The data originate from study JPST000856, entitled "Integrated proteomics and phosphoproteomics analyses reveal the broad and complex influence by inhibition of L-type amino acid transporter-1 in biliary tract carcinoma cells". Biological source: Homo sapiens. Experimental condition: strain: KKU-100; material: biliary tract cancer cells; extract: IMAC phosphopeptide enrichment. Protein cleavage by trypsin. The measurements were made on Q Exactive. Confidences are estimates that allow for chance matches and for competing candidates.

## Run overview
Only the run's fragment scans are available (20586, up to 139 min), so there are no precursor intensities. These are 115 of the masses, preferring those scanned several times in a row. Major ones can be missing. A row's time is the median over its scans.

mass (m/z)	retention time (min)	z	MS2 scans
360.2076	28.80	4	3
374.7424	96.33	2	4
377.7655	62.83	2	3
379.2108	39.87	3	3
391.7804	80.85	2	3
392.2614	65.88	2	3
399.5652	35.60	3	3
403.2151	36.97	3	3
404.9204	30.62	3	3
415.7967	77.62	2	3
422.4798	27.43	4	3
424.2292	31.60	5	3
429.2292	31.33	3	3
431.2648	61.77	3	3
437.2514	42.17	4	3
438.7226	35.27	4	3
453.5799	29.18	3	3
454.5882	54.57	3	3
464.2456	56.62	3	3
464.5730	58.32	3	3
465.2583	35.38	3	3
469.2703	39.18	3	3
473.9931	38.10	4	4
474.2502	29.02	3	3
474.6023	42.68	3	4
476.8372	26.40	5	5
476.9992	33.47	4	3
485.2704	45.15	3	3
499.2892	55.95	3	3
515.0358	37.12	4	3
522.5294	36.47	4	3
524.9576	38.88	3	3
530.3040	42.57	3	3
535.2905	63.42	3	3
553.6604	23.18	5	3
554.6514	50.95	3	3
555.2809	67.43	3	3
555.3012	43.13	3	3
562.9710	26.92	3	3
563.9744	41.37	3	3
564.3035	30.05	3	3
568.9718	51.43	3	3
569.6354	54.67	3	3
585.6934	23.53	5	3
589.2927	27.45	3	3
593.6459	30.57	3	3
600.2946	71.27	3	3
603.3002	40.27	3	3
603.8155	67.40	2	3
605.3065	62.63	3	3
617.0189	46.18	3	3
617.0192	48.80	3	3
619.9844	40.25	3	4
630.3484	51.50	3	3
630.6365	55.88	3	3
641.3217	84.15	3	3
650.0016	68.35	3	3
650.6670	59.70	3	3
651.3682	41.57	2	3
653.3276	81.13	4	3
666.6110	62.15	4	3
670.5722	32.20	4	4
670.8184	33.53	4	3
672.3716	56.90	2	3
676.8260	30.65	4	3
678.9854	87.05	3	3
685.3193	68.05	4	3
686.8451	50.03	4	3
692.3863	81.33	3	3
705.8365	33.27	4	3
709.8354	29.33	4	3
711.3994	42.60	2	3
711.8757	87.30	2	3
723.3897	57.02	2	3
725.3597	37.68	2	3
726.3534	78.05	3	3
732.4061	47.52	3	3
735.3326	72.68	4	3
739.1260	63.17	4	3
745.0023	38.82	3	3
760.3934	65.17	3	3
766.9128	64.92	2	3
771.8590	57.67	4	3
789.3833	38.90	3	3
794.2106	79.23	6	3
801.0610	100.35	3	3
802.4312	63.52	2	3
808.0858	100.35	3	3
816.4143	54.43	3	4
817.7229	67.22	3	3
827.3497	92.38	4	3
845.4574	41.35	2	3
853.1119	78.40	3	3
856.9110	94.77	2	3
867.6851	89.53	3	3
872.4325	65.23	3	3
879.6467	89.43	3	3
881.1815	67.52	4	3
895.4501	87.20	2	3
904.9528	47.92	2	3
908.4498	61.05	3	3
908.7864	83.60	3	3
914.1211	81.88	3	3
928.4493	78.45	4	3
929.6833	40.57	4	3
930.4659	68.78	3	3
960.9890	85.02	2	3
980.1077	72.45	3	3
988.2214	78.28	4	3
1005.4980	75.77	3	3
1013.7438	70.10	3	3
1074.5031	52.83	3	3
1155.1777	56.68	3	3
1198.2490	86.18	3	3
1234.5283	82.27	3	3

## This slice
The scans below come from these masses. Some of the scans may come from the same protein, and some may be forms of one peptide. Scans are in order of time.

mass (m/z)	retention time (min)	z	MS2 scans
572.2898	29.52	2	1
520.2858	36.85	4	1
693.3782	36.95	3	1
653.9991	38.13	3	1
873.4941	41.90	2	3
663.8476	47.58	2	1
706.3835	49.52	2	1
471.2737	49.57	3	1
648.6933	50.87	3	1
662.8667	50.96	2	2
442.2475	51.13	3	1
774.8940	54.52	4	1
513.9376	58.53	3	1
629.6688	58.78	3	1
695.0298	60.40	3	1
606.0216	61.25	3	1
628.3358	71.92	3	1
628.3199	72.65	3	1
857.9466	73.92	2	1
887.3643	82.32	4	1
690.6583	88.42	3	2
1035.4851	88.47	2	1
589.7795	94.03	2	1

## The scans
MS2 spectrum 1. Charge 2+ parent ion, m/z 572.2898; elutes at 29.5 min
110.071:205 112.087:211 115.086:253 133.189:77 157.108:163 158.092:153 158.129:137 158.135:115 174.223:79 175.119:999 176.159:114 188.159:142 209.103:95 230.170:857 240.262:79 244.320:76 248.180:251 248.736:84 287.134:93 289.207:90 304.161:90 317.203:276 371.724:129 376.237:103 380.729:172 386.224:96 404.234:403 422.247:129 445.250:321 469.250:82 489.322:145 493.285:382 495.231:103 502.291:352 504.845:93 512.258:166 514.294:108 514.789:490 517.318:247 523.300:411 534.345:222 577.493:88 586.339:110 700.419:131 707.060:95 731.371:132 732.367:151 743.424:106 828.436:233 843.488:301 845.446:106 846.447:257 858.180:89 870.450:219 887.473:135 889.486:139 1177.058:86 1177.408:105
Identified fragments: 175.119 y(1) +R | 304.161 y(2) +E | 317.203 b(1) +[TMT6plex]-S | 404.234 b(2) +S | 517.318 b(3) +L | 157.108 y(1)-H2O | 158.092 y(1)-NH3 | 287.134 y(2)-NH3 | 386.224 b(2)-H2O | 586.339 b(4)-H3PO4 | 371.724 b(5)-H3PO4++ | 289.207 a(1) | 376.237 a(2) | 489.322 a(3) | 523.300 prec-H3PO4++ | 112.087 Imm-R-NH3 | 230.170 cleaved tag
Candidate: [TMT6plex]-SSLS[Phospho]RER 0.99

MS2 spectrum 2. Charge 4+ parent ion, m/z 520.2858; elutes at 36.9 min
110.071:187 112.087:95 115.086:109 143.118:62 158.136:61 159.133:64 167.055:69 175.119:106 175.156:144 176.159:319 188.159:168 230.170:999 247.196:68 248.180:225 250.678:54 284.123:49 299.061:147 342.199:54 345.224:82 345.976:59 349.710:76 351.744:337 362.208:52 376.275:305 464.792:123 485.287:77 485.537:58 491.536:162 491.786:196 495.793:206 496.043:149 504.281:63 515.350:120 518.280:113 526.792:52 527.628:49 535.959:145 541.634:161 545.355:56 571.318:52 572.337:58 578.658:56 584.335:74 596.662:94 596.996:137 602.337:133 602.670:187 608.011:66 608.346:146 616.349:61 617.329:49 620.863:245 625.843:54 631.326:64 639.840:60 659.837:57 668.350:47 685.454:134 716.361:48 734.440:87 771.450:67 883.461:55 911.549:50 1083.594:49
Identified fragments: 376.275 y(1) +K[TMT6plex] | 351.744 y(4)++ +GLR | 464.792 y(6)++ +PE | 572.337 y(8)++ +SQ | 620.863 y(9)++ +P | 515.350 y(2)-NH3 | 685.454 y(4)-NH3 | 911.549 y(6)-NH3 | 584.335 b(3)-H3PO4 | 526.792 b(7)-H3PO4++ | 639.840 b(9)-H3PO4++ | 668.350 b(10)-H3PO4++ | 495.793 prec-H3PO4++++ | 284.123 internal-PEG | 112.087 Imm-R-NH3 | 230.170 cleaved tag | 496.043 prec-H3PO4++++ M+1
Candidate: [TMT6plex]-S[Phospho]RERPSQPEGLRK[TMT6plex] 0.95

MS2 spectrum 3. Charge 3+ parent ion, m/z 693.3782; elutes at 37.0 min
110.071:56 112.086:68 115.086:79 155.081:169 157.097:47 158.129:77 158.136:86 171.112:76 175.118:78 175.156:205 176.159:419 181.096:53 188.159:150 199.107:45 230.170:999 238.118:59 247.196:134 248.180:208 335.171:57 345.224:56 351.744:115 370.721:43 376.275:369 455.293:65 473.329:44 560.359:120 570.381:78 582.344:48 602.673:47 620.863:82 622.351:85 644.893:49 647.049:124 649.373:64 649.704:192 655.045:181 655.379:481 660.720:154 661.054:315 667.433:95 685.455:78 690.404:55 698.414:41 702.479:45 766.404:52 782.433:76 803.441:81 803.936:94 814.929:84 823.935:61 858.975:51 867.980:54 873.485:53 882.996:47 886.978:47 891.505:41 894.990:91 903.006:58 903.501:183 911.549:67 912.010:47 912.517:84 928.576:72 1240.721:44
Same neutral mass as scan 2, at another charge and at about the same time. The peaks in common include scan 2's y(1), y(4)++ and y(9)++.
Identified fragments: 376.275 y(1) +K[TMT6plex] | 702.479 y(4) +GLR | 351.744 y(4)++ | 928.576 y(6) +PE | 1240.721 y(9) +PSQ | 620.863 y(9)++ | 685.455 y(4)-NH3 | 911.549 y(6)-NH3 | 690.404 y(10)-NH3++ | 455.293 b(2)-H3PO4 | 370.721 b(4)-H3PO4++ | 660.720 prec-H3PO4+++ | 112.086 Imm-R-NH3 | 230.170 cleaved tag | 661.054 prec-H3PO4+++ M+1
Candidate: [TMT6plex]-S[Phospho]RERPSQPEGLRK[TMT6plex] 0.90

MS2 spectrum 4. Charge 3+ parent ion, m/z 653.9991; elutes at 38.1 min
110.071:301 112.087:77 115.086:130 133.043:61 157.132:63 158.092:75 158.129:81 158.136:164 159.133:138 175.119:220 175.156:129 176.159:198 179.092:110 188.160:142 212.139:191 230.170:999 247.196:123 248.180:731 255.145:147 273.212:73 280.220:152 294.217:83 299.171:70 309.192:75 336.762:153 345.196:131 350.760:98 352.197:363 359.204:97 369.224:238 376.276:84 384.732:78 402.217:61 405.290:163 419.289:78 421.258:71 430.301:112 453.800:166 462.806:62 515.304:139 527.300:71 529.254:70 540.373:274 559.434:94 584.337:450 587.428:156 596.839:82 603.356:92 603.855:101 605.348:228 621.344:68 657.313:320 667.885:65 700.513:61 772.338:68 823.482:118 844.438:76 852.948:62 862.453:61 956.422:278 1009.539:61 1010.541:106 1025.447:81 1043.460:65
Identified fragments: 175.119 y(1) +R | 369.224 y(3) +PP | 529.254 y(4) +C[Carbamidomethyl] | 657.313 y(5) +Q | 772.338 y(6) +D | 956.422 y(8) +PS | 587.428 b(1) +[TMT6plex]-K[TMT6plex] | 294.217 b(1)++ | 700.513 b(2) +L | 350.760 b(2)++ | 419.289 b(3)++ +H | 158.092 y(1)-NH3 | 255.145 y(2)-NH3 | 352.197 y(3)-NH3 | 1025.447 y(9)-H3PO4 | 453.800 b(4)-H3PO4++ | 603.356 b(7)-H3PO4++ | 559.434 a(1) | 621.344 prec-H3PO4+++ | 110.071 Imm-H | 112.087 Imm-R-NH3 | 133.043 Imm-C(cam) | 230.170 cleaved tag | 603.855 b(7)-H3PO4++ M+1
Candidate: [TMT6plex]-K[TMT6plex]LHS[Phospho]PSDQC[Carbamidomethyl]PPR 0.99

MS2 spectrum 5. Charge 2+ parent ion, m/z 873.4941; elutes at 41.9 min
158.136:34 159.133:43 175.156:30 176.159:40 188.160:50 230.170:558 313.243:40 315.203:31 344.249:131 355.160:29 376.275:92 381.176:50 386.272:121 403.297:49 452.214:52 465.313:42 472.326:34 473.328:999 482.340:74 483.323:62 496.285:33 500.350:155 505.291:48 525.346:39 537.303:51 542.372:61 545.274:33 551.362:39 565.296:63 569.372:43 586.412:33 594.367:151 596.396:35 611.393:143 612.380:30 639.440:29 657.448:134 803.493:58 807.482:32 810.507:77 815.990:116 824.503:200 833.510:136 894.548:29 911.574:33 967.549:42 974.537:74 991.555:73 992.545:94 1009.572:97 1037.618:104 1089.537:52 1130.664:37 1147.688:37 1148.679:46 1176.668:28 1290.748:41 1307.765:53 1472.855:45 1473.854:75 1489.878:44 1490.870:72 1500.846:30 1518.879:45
Identified fragments: 376.275 y(1) +K[TMT6plex] | 473.328 y(2) +P | 586.412 y(3) +I | 657.448 y(4) +A | 1037.618 y(8) | 386.272 b(1) +[TMT6plex]-R | 542.372 b(2) +R | 1089.537 b(7) | 545.274 b(7)++ | 639.440 y(4)-H2O | 525.346 b(2)-NH3 | 611.393 b(3)-H3PO4 | 991.555 b(7)-H3PO4 | 496.285 b(7)-H3PO4++ | 824.503 prec-H3PO4++ | 355.160 internal-PADA | 381.176 internal-PPAD | 452.214 internal-PPADA | 565.296 internal-PPADAI | 230.170 cleaved tag
Candidate: [TMT6plex]-RRS[Phospho]PPADAIPK[TMT6plex] 0.99

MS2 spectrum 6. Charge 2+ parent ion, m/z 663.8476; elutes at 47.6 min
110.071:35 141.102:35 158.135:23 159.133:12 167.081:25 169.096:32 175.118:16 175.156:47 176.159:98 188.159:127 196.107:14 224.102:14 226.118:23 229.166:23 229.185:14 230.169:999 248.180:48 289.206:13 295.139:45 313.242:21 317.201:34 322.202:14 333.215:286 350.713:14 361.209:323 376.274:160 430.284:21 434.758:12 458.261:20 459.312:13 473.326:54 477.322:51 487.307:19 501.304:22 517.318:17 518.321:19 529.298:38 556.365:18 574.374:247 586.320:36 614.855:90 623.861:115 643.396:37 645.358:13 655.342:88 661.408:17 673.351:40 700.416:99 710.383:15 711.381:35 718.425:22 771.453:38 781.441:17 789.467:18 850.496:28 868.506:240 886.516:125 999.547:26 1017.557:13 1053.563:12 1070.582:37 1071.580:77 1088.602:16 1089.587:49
Identified fragments: 376.274 y(1) +K[TMT6plex] | 477.322 y(2) +T | 574.374 y(3) +P | 361.209 b(1) +[TMT6plex]-M | 458.261 b(2) +P | 529.298 b(3) +A | 586.320 b(4) +G | 459.312 y(2)-H2O | 556.365 y(3)-H2O | 643.396 y(4)-H3PO4 | 322.202 y(4)-H3PO4++ | 700.416 y(5)-H3PO4 | 350.713 y(5)-H3PO4++ | 771.453 y(6)-H3PO4 | 868.506 y(7)-H3PO4 | 434.758 y(7)-H3PO4++ | 333.215 a(1) | 501.304 a(3) | 614.855 prec-H3PO4++ | 141.102 internal-PA-CO | 169.096 internal-PA | 226.118 internal-PAG | 230.169 cleaved tag
Candidate: [TMT6plex]-MPAGS[Phospho]PTK[TMT6plex] 0.99

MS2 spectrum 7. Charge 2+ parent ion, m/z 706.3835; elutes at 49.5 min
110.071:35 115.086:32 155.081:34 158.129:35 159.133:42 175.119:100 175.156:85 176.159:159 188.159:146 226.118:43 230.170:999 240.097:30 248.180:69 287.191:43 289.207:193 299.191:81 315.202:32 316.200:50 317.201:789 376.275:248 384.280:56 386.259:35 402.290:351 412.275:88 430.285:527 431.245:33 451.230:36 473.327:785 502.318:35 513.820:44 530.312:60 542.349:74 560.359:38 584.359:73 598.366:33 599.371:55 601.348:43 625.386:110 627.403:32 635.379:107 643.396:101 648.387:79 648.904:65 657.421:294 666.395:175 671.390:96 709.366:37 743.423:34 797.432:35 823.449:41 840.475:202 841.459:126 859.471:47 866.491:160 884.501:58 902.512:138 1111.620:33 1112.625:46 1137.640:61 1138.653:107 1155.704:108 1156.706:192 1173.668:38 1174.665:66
Identified fragments: 376.275 y(1) +K[TMT6plex] | 473.327 y(2) +P | 560.359 y(3) +S | 317.201 b(1) +[TMT6plex]-S | 430.285 b(2) +L | 584.359 b(4) +PG | 671.390 b(5) +S | 542.349 y(3)-H2O | 643.396 y(4)-H3PO4 | 884.501 y(7)-H3PO4 | 412.275 b(2)-H2O | 841.459 b(7)-H3PO4 | 289.207 a(1) | 402.290 a(2) | 155.081 internal-PG | 230.170 cleaved tag
Candidate: [TMT6plex]-SLPGST[Phospho]SPK[TMT6plex] 0.55 or [TMT6plex]-SLPGSTS[Phospho]PK[TMT6plex] 0.40

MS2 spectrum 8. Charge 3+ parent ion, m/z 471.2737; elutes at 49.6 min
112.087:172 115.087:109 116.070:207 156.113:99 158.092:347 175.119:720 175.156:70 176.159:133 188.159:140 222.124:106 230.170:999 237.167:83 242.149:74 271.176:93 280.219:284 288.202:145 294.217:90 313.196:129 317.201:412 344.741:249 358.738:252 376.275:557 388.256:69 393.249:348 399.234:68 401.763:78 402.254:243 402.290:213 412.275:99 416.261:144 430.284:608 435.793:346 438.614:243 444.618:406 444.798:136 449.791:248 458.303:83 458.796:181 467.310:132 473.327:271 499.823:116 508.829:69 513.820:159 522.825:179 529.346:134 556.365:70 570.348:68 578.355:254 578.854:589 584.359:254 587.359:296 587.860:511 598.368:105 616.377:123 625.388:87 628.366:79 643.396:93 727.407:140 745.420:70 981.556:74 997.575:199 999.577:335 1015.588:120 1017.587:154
Identified fragments: 175.119 y(1) +R | 288.202 y(2) +L | 416.261 y(3) +Q | 529.346 y(4) +I | 294.217 b(1)++ +[TMT6plex]-K[TMT6plex] | 358.738 b(2)++ +E | 158.092 y(1)-NH3 | 271.176 y(2)-NH3 | 399.234 y(3)-NH3 | 598.368 y(5)-H3PO4 | 727.407 y(6)-H3PO4 | 393.249 b(3)-H3PO4++ | 449.791 b(4)-H3PO4++ | 513.820 b(5)-H3PO4++ | 438.614 prec-H3PO4+++ | 112.087 Imm-R-NH3 | 230.170 cleaved tag
Candidate: [TMT6plex]-K[TMT6plex]ES[Phospho]IQLR 0.99

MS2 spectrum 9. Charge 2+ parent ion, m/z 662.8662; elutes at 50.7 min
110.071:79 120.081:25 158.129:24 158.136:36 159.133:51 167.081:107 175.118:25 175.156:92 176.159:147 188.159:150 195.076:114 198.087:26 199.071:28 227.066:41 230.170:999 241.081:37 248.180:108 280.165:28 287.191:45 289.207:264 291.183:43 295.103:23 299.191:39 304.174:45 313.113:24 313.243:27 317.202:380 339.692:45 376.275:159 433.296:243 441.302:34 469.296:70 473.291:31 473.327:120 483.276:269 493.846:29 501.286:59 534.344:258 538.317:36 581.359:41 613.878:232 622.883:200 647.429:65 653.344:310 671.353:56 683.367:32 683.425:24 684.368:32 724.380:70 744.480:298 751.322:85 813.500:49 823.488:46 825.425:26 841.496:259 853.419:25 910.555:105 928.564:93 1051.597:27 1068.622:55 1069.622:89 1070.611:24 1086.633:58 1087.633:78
Identified fragments: 376.275 y(1) +K[TMT6plex] | 433.296 y(2) +G | 534.344 y(3) +T | 647.429 y(4) +L | 744.480 y(5) +P | 317.202 b(1) +[TMT6plex]-S | 813.500 y(6)-H3PO4 | 910.555 y(7)-H3PO4 | 483.276 b(3)-H3PO4 | 289.207 a(1) | 613.878 prec-H3PO4++ | 230.170 cleaved tag
Candidate: [TMT6plex]-SPS[Phospho]PLTGK[TMT6plex] 0.95

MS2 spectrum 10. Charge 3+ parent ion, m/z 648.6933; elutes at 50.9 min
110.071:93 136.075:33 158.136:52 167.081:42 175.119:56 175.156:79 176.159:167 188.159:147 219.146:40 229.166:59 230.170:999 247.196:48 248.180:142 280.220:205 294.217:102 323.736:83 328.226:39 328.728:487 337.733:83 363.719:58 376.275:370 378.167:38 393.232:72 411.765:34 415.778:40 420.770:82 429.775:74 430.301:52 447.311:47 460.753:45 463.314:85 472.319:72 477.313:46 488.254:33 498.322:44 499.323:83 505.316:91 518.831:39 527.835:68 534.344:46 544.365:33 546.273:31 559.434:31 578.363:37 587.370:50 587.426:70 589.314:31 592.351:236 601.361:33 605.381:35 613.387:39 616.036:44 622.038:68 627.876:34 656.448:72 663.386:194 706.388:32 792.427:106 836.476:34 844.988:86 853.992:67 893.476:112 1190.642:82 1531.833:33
Identified fragments: 376.275 y(1) +K[TMT6plex] | 505.316 y(2) +E | 592.351 y(3) +S | 663.386 y(4) +A | 792.427 y(5) +E | 893.476 y(6) +T | 1190.642 y(9) +PSL | 587.426 b(1) +[TMT6plex]-K[TMT6plex] | 294.217 b(1)++ | 656.448 b(2)-H3PO4 | 328.728 b(2)-H3PO4++ | 420.770 b(4)-H3PO4++ | 460.753 b(4)-H2O++ | 477.313 b(5)-H3PO4++ | 527.835 b(6)-H3PO4++ | 627.876 b(8)-H3PO4++ | 559.434 a(1) | 616.036 prec-H3PO4+++ | 230.170 cleaved tag
Candidate: [TMT6plex]-K[TMT6plex]S[Phospho]PSLTEASEK[TMT6plex] 0.99

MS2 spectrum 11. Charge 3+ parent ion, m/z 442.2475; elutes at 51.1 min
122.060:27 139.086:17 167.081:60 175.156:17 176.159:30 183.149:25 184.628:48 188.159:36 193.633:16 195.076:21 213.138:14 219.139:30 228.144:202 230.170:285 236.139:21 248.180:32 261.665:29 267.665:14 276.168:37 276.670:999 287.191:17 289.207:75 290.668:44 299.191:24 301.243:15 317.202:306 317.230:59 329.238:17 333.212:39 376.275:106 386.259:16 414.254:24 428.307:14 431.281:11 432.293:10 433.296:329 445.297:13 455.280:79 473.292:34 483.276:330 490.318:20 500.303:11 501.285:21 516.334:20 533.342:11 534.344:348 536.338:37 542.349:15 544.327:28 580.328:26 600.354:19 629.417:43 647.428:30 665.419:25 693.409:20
The same neutral mass as scan 9, in a different charge state and at about the same time. The peaks in common include scan 9's b(1), y(1), y(2), y(3) and y(4).
Identified fragments: 376.275 y(1) +K[TMT6plex] | 433.296 y(2) +G | 534.344 y(3) +T | 647.428 y(4) +L | 317.202 b(1) +[TMT6plex]-S | 414.254 b(2) +P | 516.334 y(3)-H2O | 629.417 y(4)-H2O | 483.276 b(3)-H3PO4 | 580.328 b(4)-H3PO4 | 693.409 b(5)-H3PO4 | 289.207 a(1) | 386.259 a(2) | 230.170 cleaved tag
Candidate: [TMT6plex]-SPS[Phospho]PLTGK[TMT6plex] 0.99

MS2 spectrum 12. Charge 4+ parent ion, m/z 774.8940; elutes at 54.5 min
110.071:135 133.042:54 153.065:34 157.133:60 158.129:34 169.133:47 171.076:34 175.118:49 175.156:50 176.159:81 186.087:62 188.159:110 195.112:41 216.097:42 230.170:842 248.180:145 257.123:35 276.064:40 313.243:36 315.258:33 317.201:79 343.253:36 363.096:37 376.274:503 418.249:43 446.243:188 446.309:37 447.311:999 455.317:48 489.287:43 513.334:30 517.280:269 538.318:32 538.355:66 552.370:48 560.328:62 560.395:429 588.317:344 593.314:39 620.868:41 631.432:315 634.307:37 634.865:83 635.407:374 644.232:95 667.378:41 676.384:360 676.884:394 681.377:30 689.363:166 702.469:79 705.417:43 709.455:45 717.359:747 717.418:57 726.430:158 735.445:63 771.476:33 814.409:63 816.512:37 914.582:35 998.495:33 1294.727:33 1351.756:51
Identified fragments: 376.274 y(1) +K[TMT6plex] | 447.311 y(2) +A | 560.395 y(3) +I | 631.432 y(4) +A | 702.469 y(5) +A | 816.512 y(6) +N | 317.201 b(1) +[TMT6plex]-S | 446.243 b(2) +E | 517.280 b(3) +A | 588.317 b(4) +A | 717.359 b(5) +E | 814.409 b(6) +P | 634.865 b(8)++ +PK[TMT6plex] | 1351.756 b(9)-H3PO4 | 676.384 b(9)-H3PO4++ | 418.249 a(2) | 489.287 a(3) | 689.363 a(5) | 186.087 internal-NA | 195.112 internal-PP | 216.097 internal-TN | 257.123 internal-NAA | 276.064 internal-C[Carbamidomethyl]D | 363.096 internal-SC[Carbamidomethyl]D | 455.317 internal-PK[TMT6plex] | 552.370 internal-PPK[TMT6plex] | 644.232 internal-PPSSC[Carbamidomethyl]D | 133.042 Imm-C(cam) | 230.170 cleaved tag | 676.884 b(9)-H3PO4++ M+1
Candidate: [TMT6plex]-SEAAEPPK[TMT6plex]T[Phospho]PPSSC[Carbamidomethyl]DSTNAAIAK[TMT6plex] 0.95

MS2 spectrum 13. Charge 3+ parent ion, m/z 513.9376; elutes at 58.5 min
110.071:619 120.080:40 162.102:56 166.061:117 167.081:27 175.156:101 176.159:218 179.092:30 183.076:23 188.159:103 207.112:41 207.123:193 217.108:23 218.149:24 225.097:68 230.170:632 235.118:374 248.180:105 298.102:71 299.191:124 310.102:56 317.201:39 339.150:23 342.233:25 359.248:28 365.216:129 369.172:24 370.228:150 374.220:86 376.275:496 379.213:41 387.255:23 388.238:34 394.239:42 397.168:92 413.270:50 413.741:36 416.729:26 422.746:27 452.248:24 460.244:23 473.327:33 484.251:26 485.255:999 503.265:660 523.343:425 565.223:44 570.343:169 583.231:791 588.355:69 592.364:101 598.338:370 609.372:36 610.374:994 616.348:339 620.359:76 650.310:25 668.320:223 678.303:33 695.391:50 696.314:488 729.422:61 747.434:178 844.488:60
Identified fragments: 376.275 y(1) +K[TMT6plex] | 523.343 y(2) +F | 610.374 y(3) +S | 747.434 y(4) +H | 374.220 y(4)++ | 844.488 y(5) +P | 422.746 y(5)++ | 397.168 b(1) +[TMT6plex]-S[Phospho] | 583.231 b(3) +AD | 696.314 b(4) +L | 359.248 y(1)-NH3 | 592.364 y(3)-H2O | 729.422 y(4)-H2O | 365.216 y(4)-H2O++ | 413.741 y(5)-H2O++ | 370.228 b(2)-H3PO4 | 485.255 b(3)-H3PO4 | 565.223 b(3)-H2O | 598.338 b(4)-H3PO4 | 678.303 b(4)-H2O | 695.391 b(5)-H3PO4 | 416.729 b(6)-H3PO4++ | 460.244 b(7)-H3PO4++ | 369.172 a(1) | 668.320 a(4) | 207.123 internal-PH-CO | 225.097 internal-HS | 235.118 internal-PH | 110.071 Imm-H | 120.080 Imm-F | 230.170 cleaved tag
Candidate: [TMT6plex]-S[Phospho]ADLPHSFK[TMT6plex] 0.99

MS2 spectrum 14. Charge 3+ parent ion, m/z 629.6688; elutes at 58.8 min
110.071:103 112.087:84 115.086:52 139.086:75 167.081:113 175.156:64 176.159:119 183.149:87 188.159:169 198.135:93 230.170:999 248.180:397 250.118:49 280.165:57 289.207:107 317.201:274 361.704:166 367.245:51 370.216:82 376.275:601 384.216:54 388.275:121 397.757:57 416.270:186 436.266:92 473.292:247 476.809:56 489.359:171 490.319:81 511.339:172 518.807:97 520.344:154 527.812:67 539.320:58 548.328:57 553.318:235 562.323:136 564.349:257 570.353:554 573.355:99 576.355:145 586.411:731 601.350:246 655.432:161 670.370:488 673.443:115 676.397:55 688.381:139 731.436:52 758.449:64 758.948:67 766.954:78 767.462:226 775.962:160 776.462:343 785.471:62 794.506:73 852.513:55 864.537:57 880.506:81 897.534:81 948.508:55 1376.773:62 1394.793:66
Identified fragments: 376.275 y(1) +K[TMT6plex] | 489.359 y(2) +L | 586.411 y(3) +P | 317.201 b(1) +[TMT6plex]-S | 416.270 b(2) +V | 473.292 b(3) +G | 601.350 b(4) +Q | 655.432 y(4)-H3PO4 | 511.339 y(7)-H3PO4++ | 670.370 b(5)-H3PO4 | 880.506 b(7)-H3PO4 | 518.807 b(8)-H3PO4++ | 289.207 a(1) | 388.275 a(2) | 573.355 a(4) | 367.245 internal-PLR | 112.087 Imm-R-NH3 | 230.170 cleaved tag
Candidate: [TMT6plex]-SVGQS[Phospho]PLRS[Phospho]PLK[TMT6plex] 0.99

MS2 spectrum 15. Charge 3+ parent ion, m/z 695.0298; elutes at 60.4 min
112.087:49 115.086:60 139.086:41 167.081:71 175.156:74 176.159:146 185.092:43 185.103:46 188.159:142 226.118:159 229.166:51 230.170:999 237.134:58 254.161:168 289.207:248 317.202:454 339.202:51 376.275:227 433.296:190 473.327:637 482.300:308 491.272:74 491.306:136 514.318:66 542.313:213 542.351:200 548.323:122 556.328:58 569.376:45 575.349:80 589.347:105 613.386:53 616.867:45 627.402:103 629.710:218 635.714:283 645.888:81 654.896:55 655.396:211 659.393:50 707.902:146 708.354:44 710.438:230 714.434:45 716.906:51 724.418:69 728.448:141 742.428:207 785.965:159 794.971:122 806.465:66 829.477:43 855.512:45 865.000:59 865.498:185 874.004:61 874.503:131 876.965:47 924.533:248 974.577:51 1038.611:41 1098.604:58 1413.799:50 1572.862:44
Identified fragments: 376.275 y(1) +K[TMT6plex] | 473.327 y(2) +P | 317.202 b(1) +[TMT6plex]-S | 542.313 b(3) +PQ | 655.396 b(4) +L | 742.428 b(5) +S | 855.512 b(6) +L | 542.351 y(3)-H3PO4 | 613.386 y(4)-H3PO4 | 710.438 y(5)-H3PO4 | 482.300 y(7)-H3PO4++ | 724.418 b(5)-H2O | 924.533 b(7)-H3PO4 | 589.347 b(9)-H3PO4++ | 289.207 a(1) | 514.318 a(3) | 627.402 a(4) | 714.434 a(5) | 226.118 internal-PQ | 254.161 internal-PR | 339.202 internal-PQL | 112.087 Imm-R-NH3 | 230.170 cleaved tag
Candidate: [TMT6plex]-SPQLSLS[Phospho]PRPAS[Phospho]PK[TMT6plex] 0.99

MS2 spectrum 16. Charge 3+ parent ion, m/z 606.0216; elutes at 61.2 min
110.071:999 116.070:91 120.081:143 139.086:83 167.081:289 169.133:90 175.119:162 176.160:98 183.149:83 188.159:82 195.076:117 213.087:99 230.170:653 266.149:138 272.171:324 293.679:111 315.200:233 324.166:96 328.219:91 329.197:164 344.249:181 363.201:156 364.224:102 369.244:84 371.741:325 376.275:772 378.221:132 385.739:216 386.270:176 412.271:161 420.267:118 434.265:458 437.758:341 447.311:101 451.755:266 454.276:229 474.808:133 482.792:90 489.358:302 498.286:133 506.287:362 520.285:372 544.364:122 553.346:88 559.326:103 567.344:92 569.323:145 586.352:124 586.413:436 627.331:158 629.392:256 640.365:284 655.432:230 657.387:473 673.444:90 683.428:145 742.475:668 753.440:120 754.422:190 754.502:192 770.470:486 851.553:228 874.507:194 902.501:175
Identified fragments: 376.275 y(1) +K[TMT6plex] | 489.358 y(2) +L | 586.413 y(3) +P | 386.270 b(1) +[TMT6plex]-R | 586.352 b(3) +EA | 293.679 b(3)++ | 657.387 b(4) +A | 329.197 b(4)++ | 770.470 b(5) +L | 385.739 b(5)++ | 434.265 b(6)++ +P | 482.792 b(7)++ +P | 655.432 y(4)-H3PO4 | 328.219 y(4)-H3PO4++ | 754.502 y(5)-H3PO4 | 851.553 y(6)-H3PO4 | 474.808 y(7)-H3PO4++ | 498.286 b(2)-NH3 | 569.323 b(3)-NH3 | 640.365 b(4)-NH3 | 753.440 b(5)-NH3 | 629.392 a(4) | 742.475 a(5) | 230.170 cleaved tag
Candidate: [TMT6plex]-REAALPPVS[Phospho]PLK[TMT6plex] 0.99

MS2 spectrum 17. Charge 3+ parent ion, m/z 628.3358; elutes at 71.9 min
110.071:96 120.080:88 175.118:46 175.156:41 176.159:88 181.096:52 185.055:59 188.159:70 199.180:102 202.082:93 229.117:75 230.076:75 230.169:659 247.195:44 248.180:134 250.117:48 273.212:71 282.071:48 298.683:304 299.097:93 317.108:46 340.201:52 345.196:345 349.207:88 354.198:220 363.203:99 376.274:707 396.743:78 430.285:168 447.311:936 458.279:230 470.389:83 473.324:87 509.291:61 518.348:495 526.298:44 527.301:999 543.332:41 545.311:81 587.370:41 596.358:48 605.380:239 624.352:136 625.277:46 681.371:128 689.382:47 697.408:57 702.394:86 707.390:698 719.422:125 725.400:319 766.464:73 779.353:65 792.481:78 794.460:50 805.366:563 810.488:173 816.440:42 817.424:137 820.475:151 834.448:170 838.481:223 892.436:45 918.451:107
Identified fragments: 376.274 y(1) +K[TMT6plex] | 447.311 y(2) +A | 518.348 y(3) +A | 605.380 y(4) +S | 719.422 y(5) +N | 834.448 y(6) +D | 345.196 b(1) +[TMT6plex]-D | 458.279 b(2) +L | 625.277 b(3) +S[Phospho] | 587.370 y(4)-H2O | 702.394 y(5)-NH3 | 816.440 y(6)-H2O | 817.424 y(6)-NH3 | 527.301 b(3)-H3PO4 | 624.352 b(4)-H3PO4 | 725.400 b(5)-H3PO4 | 805.366 b(5)-H2O | 838.481 b(6)-H3PO4 | 918.451 b(6)-H2O | 430.285 a(2) | 202.082 internal-NS | 229.117 internal-ID | 230.076 internal-DN | 299.097 internal-DNS-H2O | 317.108 internal-DNS | 230.169 cleaved tag
Candidate: [TMT6plex]-DLS[Phospho]PTLIDNSAAK[TMT6plex] 0.99

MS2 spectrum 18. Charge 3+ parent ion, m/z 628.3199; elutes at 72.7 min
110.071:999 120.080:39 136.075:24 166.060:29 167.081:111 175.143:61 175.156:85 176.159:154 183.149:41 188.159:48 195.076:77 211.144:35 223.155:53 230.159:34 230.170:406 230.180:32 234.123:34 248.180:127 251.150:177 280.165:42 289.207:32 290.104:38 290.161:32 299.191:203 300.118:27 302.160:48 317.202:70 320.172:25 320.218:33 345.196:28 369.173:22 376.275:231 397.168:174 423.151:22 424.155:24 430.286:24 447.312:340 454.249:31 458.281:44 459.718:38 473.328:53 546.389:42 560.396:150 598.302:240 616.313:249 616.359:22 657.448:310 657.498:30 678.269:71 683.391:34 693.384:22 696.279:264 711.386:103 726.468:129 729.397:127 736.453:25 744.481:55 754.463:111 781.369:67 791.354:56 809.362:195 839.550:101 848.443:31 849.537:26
Identified fragments: 376.275 y(1) +K[TMT6plex] | 447.312 y(2) +A | 560.396 y(3) +L | 657.448 y(4) +P | 397.168 b(1) +[TMT6plex]-S[Phospho] | 696.279 b(4) +PSD | 809.362 b(5) +L | 430.286 y(2)-NH3 | 726.468 y(5)-H3PO4 | 839.550 y(6)-H3PO4 | 598.302 b(4)-H3PO4 | 678.269 b(4)-H2O | 711.386 b(5)-H3PO4 | 791.354 b(5)-H2O | 848.443 b(6)-H3PO4 | 369.173 a(1) | 781.369 a(5) | 183.149 internal-PL-CO | 211.144 internal-PL | 223.155 internal-LH-CO | 251.150 internal-LH | 300.118 internal-PSD | 110.071 Imm-H | 230.170 cleaved tag
Candidate: [TMT6plex]-S[Phospho]PSDLHIS[Phospho]PLAK[TMT6plex] 0.95

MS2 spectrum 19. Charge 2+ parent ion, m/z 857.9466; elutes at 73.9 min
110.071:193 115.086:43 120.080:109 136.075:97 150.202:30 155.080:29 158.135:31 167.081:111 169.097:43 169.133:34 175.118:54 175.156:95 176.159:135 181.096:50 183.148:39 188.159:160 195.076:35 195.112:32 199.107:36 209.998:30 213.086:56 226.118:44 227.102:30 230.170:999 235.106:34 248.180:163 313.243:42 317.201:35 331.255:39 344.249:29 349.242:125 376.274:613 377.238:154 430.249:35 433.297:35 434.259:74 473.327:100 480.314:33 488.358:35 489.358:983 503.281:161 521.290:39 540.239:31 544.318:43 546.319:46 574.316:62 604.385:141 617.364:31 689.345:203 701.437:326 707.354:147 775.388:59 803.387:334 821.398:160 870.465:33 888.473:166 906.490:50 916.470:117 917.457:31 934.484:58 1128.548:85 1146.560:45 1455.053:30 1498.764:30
Identified fragments: 376.274 y(1) +K[TMT6plex] | 489.358 y(2) +L | 317.201 b(1) +[TMT6plex]-S | 803.387 b(5) | 916.470 b(6) +L | 701.437 y(4)-H3PO4 | 1128.548 b(8)-H3PO4 | 230.170 cleaved tag
Candidate: [TMT6plex]-SLEEDLET[Phospho]LK[TMT6plex] 0.95

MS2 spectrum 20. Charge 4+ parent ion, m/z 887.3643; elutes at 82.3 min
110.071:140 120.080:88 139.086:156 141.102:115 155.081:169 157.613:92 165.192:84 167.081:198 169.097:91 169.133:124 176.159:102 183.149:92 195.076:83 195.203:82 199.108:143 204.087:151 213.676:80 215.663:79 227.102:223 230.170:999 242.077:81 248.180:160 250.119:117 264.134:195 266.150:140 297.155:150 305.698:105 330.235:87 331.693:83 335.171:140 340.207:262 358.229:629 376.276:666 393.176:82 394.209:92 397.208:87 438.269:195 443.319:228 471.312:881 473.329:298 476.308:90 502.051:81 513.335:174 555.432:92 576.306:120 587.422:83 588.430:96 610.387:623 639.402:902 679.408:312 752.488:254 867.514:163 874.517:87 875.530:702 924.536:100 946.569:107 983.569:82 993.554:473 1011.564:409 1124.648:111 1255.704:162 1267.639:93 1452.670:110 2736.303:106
Identified fragments: no ion series assigned
Candidate: no confident match

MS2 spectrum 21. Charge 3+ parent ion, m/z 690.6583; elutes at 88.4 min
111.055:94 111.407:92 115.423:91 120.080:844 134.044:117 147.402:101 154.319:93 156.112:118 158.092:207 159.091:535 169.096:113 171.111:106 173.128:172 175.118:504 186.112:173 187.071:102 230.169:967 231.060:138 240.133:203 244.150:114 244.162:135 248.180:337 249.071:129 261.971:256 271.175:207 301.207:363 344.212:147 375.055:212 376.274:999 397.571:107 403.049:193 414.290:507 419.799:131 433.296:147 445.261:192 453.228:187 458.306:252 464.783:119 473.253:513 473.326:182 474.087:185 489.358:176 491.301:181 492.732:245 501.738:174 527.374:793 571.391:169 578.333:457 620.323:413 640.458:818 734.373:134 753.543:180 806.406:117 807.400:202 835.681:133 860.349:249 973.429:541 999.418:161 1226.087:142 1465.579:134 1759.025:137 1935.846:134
Identified fragments: 376.274 y(1) +K[TMT6plex] | 491.301 y(2) +D | 578.333 y(3) +S | 344.212 b(1) +[TMT6plex]-N | 473.253 b(2) +E | 620.323 b(3) +F | 806.406 b(4) +W | 445.261 a(2) | 120.080 Imm-F | 159.091 Imm-W | 230.169 cleaved tag
Candidate: [TMT6plex]-NEFWFS[Phospho]DGSLSDK[TMT6plex] 0.65 or [TMT6plex]-NEFWFSDGS[Phospho]LSDK[TMT6plex] 0.30

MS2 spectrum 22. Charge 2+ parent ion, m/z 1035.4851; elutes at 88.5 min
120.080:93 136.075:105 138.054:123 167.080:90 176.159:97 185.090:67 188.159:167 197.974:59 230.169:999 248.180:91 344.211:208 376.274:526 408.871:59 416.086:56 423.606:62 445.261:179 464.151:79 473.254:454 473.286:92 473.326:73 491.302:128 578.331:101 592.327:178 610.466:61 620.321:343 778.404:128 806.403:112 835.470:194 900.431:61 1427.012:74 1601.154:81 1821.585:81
Identified fragments: 376.274 y(1) +K[TMT6plex] | 491.302 y(2) +D | 578.331 y(3) +S | 835.470 y(6) +GSL | 344.211 b(1) +[TMT6plex]-N | 473.254 b(2) +E | 620.321 b(3) +F | 806.403 b(4) +W | 473.286 y(2)-H2O | 445.261 a(2) | 592.327 a(3) | 778.404 a(4) | 120.080 Imm-F | 230.169 cleaved tag
Candidate: [TMT6plex]-NEFWFS[Phospho]DGSLSDK[TMT6plex] 0.99

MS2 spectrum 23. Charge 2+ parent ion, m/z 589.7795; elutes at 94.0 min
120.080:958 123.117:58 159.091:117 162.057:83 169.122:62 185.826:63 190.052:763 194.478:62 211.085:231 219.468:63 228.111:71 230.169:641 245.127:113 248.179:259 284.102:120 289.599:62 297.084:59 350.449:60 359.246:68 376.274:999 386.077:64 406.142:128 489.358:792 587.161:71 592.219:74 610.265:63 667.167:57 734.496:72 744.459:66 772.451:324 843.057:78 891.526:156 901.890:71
Identified fragments: no ion series assigned
Candidate: unknown

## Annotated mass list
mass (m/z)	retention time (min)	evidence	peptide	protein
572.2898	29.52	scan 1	[TMT6plex]-SSLS[Phospho]RER	EIF4G1
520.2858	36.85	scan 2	[TMT6plex]-S[Phospho]RERPSQPEGLRK[TMT6plex]	EIF4G1
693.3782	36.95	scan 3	[TMT6plex]-S[Phospho]RERPSQPEGLRK[TMT6plex]	EIF4G1
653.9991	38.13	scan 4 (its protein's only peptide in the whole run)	[TMT6plex]-K[TMT6plex]LHS[Phospho]PSDQC[Carbamidomethyl]PPR	ZNF408 (rests on one peptide)
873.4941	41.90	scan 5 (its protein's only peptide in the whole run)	[TMT6plex]-RRS[Phospho]PPADAIPK[TMT6plex]	RCC1 (rests on one peptide)
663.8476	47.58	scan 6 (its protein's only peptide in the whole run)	[TMT6plex]-MPAGS[Phospho]PTK[TMT6plex]	ZDHHC23 (rests on one peptide)
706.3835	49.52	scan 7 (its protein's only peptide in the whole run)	[TMT6plex]-SLPGST[Phospho]SPK[TMT6plex] (site uncertain)	KCNB1 (rests on one peptide)
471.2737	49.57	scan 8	[TMT6plex]-K[TMT6plex]ES[Phospho]IQLR	MST1R
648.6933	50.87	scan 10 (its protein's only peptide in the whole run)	[TMT6plex]-K[TMT6plex]S[Phospho]PSLTEASEK[TMT6plex]	DCLRE1A (rests on one peptide)
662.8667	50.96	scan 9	[TMT6plex]-SPS[Phospho]PLTGK[TMT6plex]	SIPA1L2
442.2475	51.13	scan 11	[TMT6plex]-SPS[Phospho]PLTGK[TMT6plex]	SIPA1L2
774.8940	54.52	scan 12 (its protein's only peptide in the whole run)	[TMT6plex]-SEAAEPPK[TMT6plex]T[Phospho]PPSSC[Carbamidomethyl]DSTNAAIAK[TMT6plex]	KMT5A (rests on one peptide)
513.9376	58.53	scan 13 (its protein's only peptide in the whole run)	[TMT6plex]-S[Phospho]ADLPHSFK[TMT6plex]	FGD4 (rests on one peptide)
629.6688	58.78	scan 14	[TMT6plex]-SVGQS[Phospho]PLRS[Phospho]PLK[TMT6plex]	BLTP1
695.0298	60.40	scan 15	[TMT6plex]-SPQLSLS[Phospho]PRPAS[Phospho]PK[TMT6plex]	WIZ
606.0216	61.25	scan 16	[TMT6plex]-REAALPPVS[Phospho]PLK[TMT6plex]	EIF4G1
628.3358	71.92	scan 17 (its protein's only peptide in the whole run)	[TMT6plex]-DLS[Phospho]PTLIDNSAAK[TMT6plex]	CTTNBP2NL (rests on one peptide)
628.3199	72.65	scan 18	[TMT6plex]-S[Phospho]PSDLHIS[Phospho]PLAK[TMT6plex]	WIZ
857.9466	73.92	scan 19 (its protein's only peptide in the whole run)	[TMT6plex]-SLEEDLET[Phospho]LK[TMT6plex]	NES (rests on one peptide)
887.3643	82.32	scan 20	unknown	-
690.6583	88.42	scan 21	[TMT6plex]-NEFWFS[Phospho]DGSLSDK[TMT6plex] (site uncertain)	SIPA1L2
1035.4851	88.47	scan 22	[TMT6plex]-NEFWFS[Phospho]DGSLSDK[TMT6plex]	SIPA1L2
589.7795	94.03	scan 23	unknown	-

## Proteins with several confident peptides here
- Scans 1, 2, 3 and 16: 3 peptides of Eukaryotic translation initiation factor 4 gamma 1 (EIF4G1, Q04637). These scans cover residues 1144-1150, 1194-1206 and 1223-1234 of its 1599 residues.
- Scans 9, 11, 21 and 22: 2 peptides of Signal-induced proliferation-associated 1-like protein 2 (SIPA1L2, Q9P2F8). These scans cover residues 1544-1556 and 1650-1657 of its 1722 residues.
- Scans 15 and 18: 2 peptides of Protein Wiz (WIZ, O95785). These scans cover residues 1006-1019 and 1127-1138 of its 1651 residues.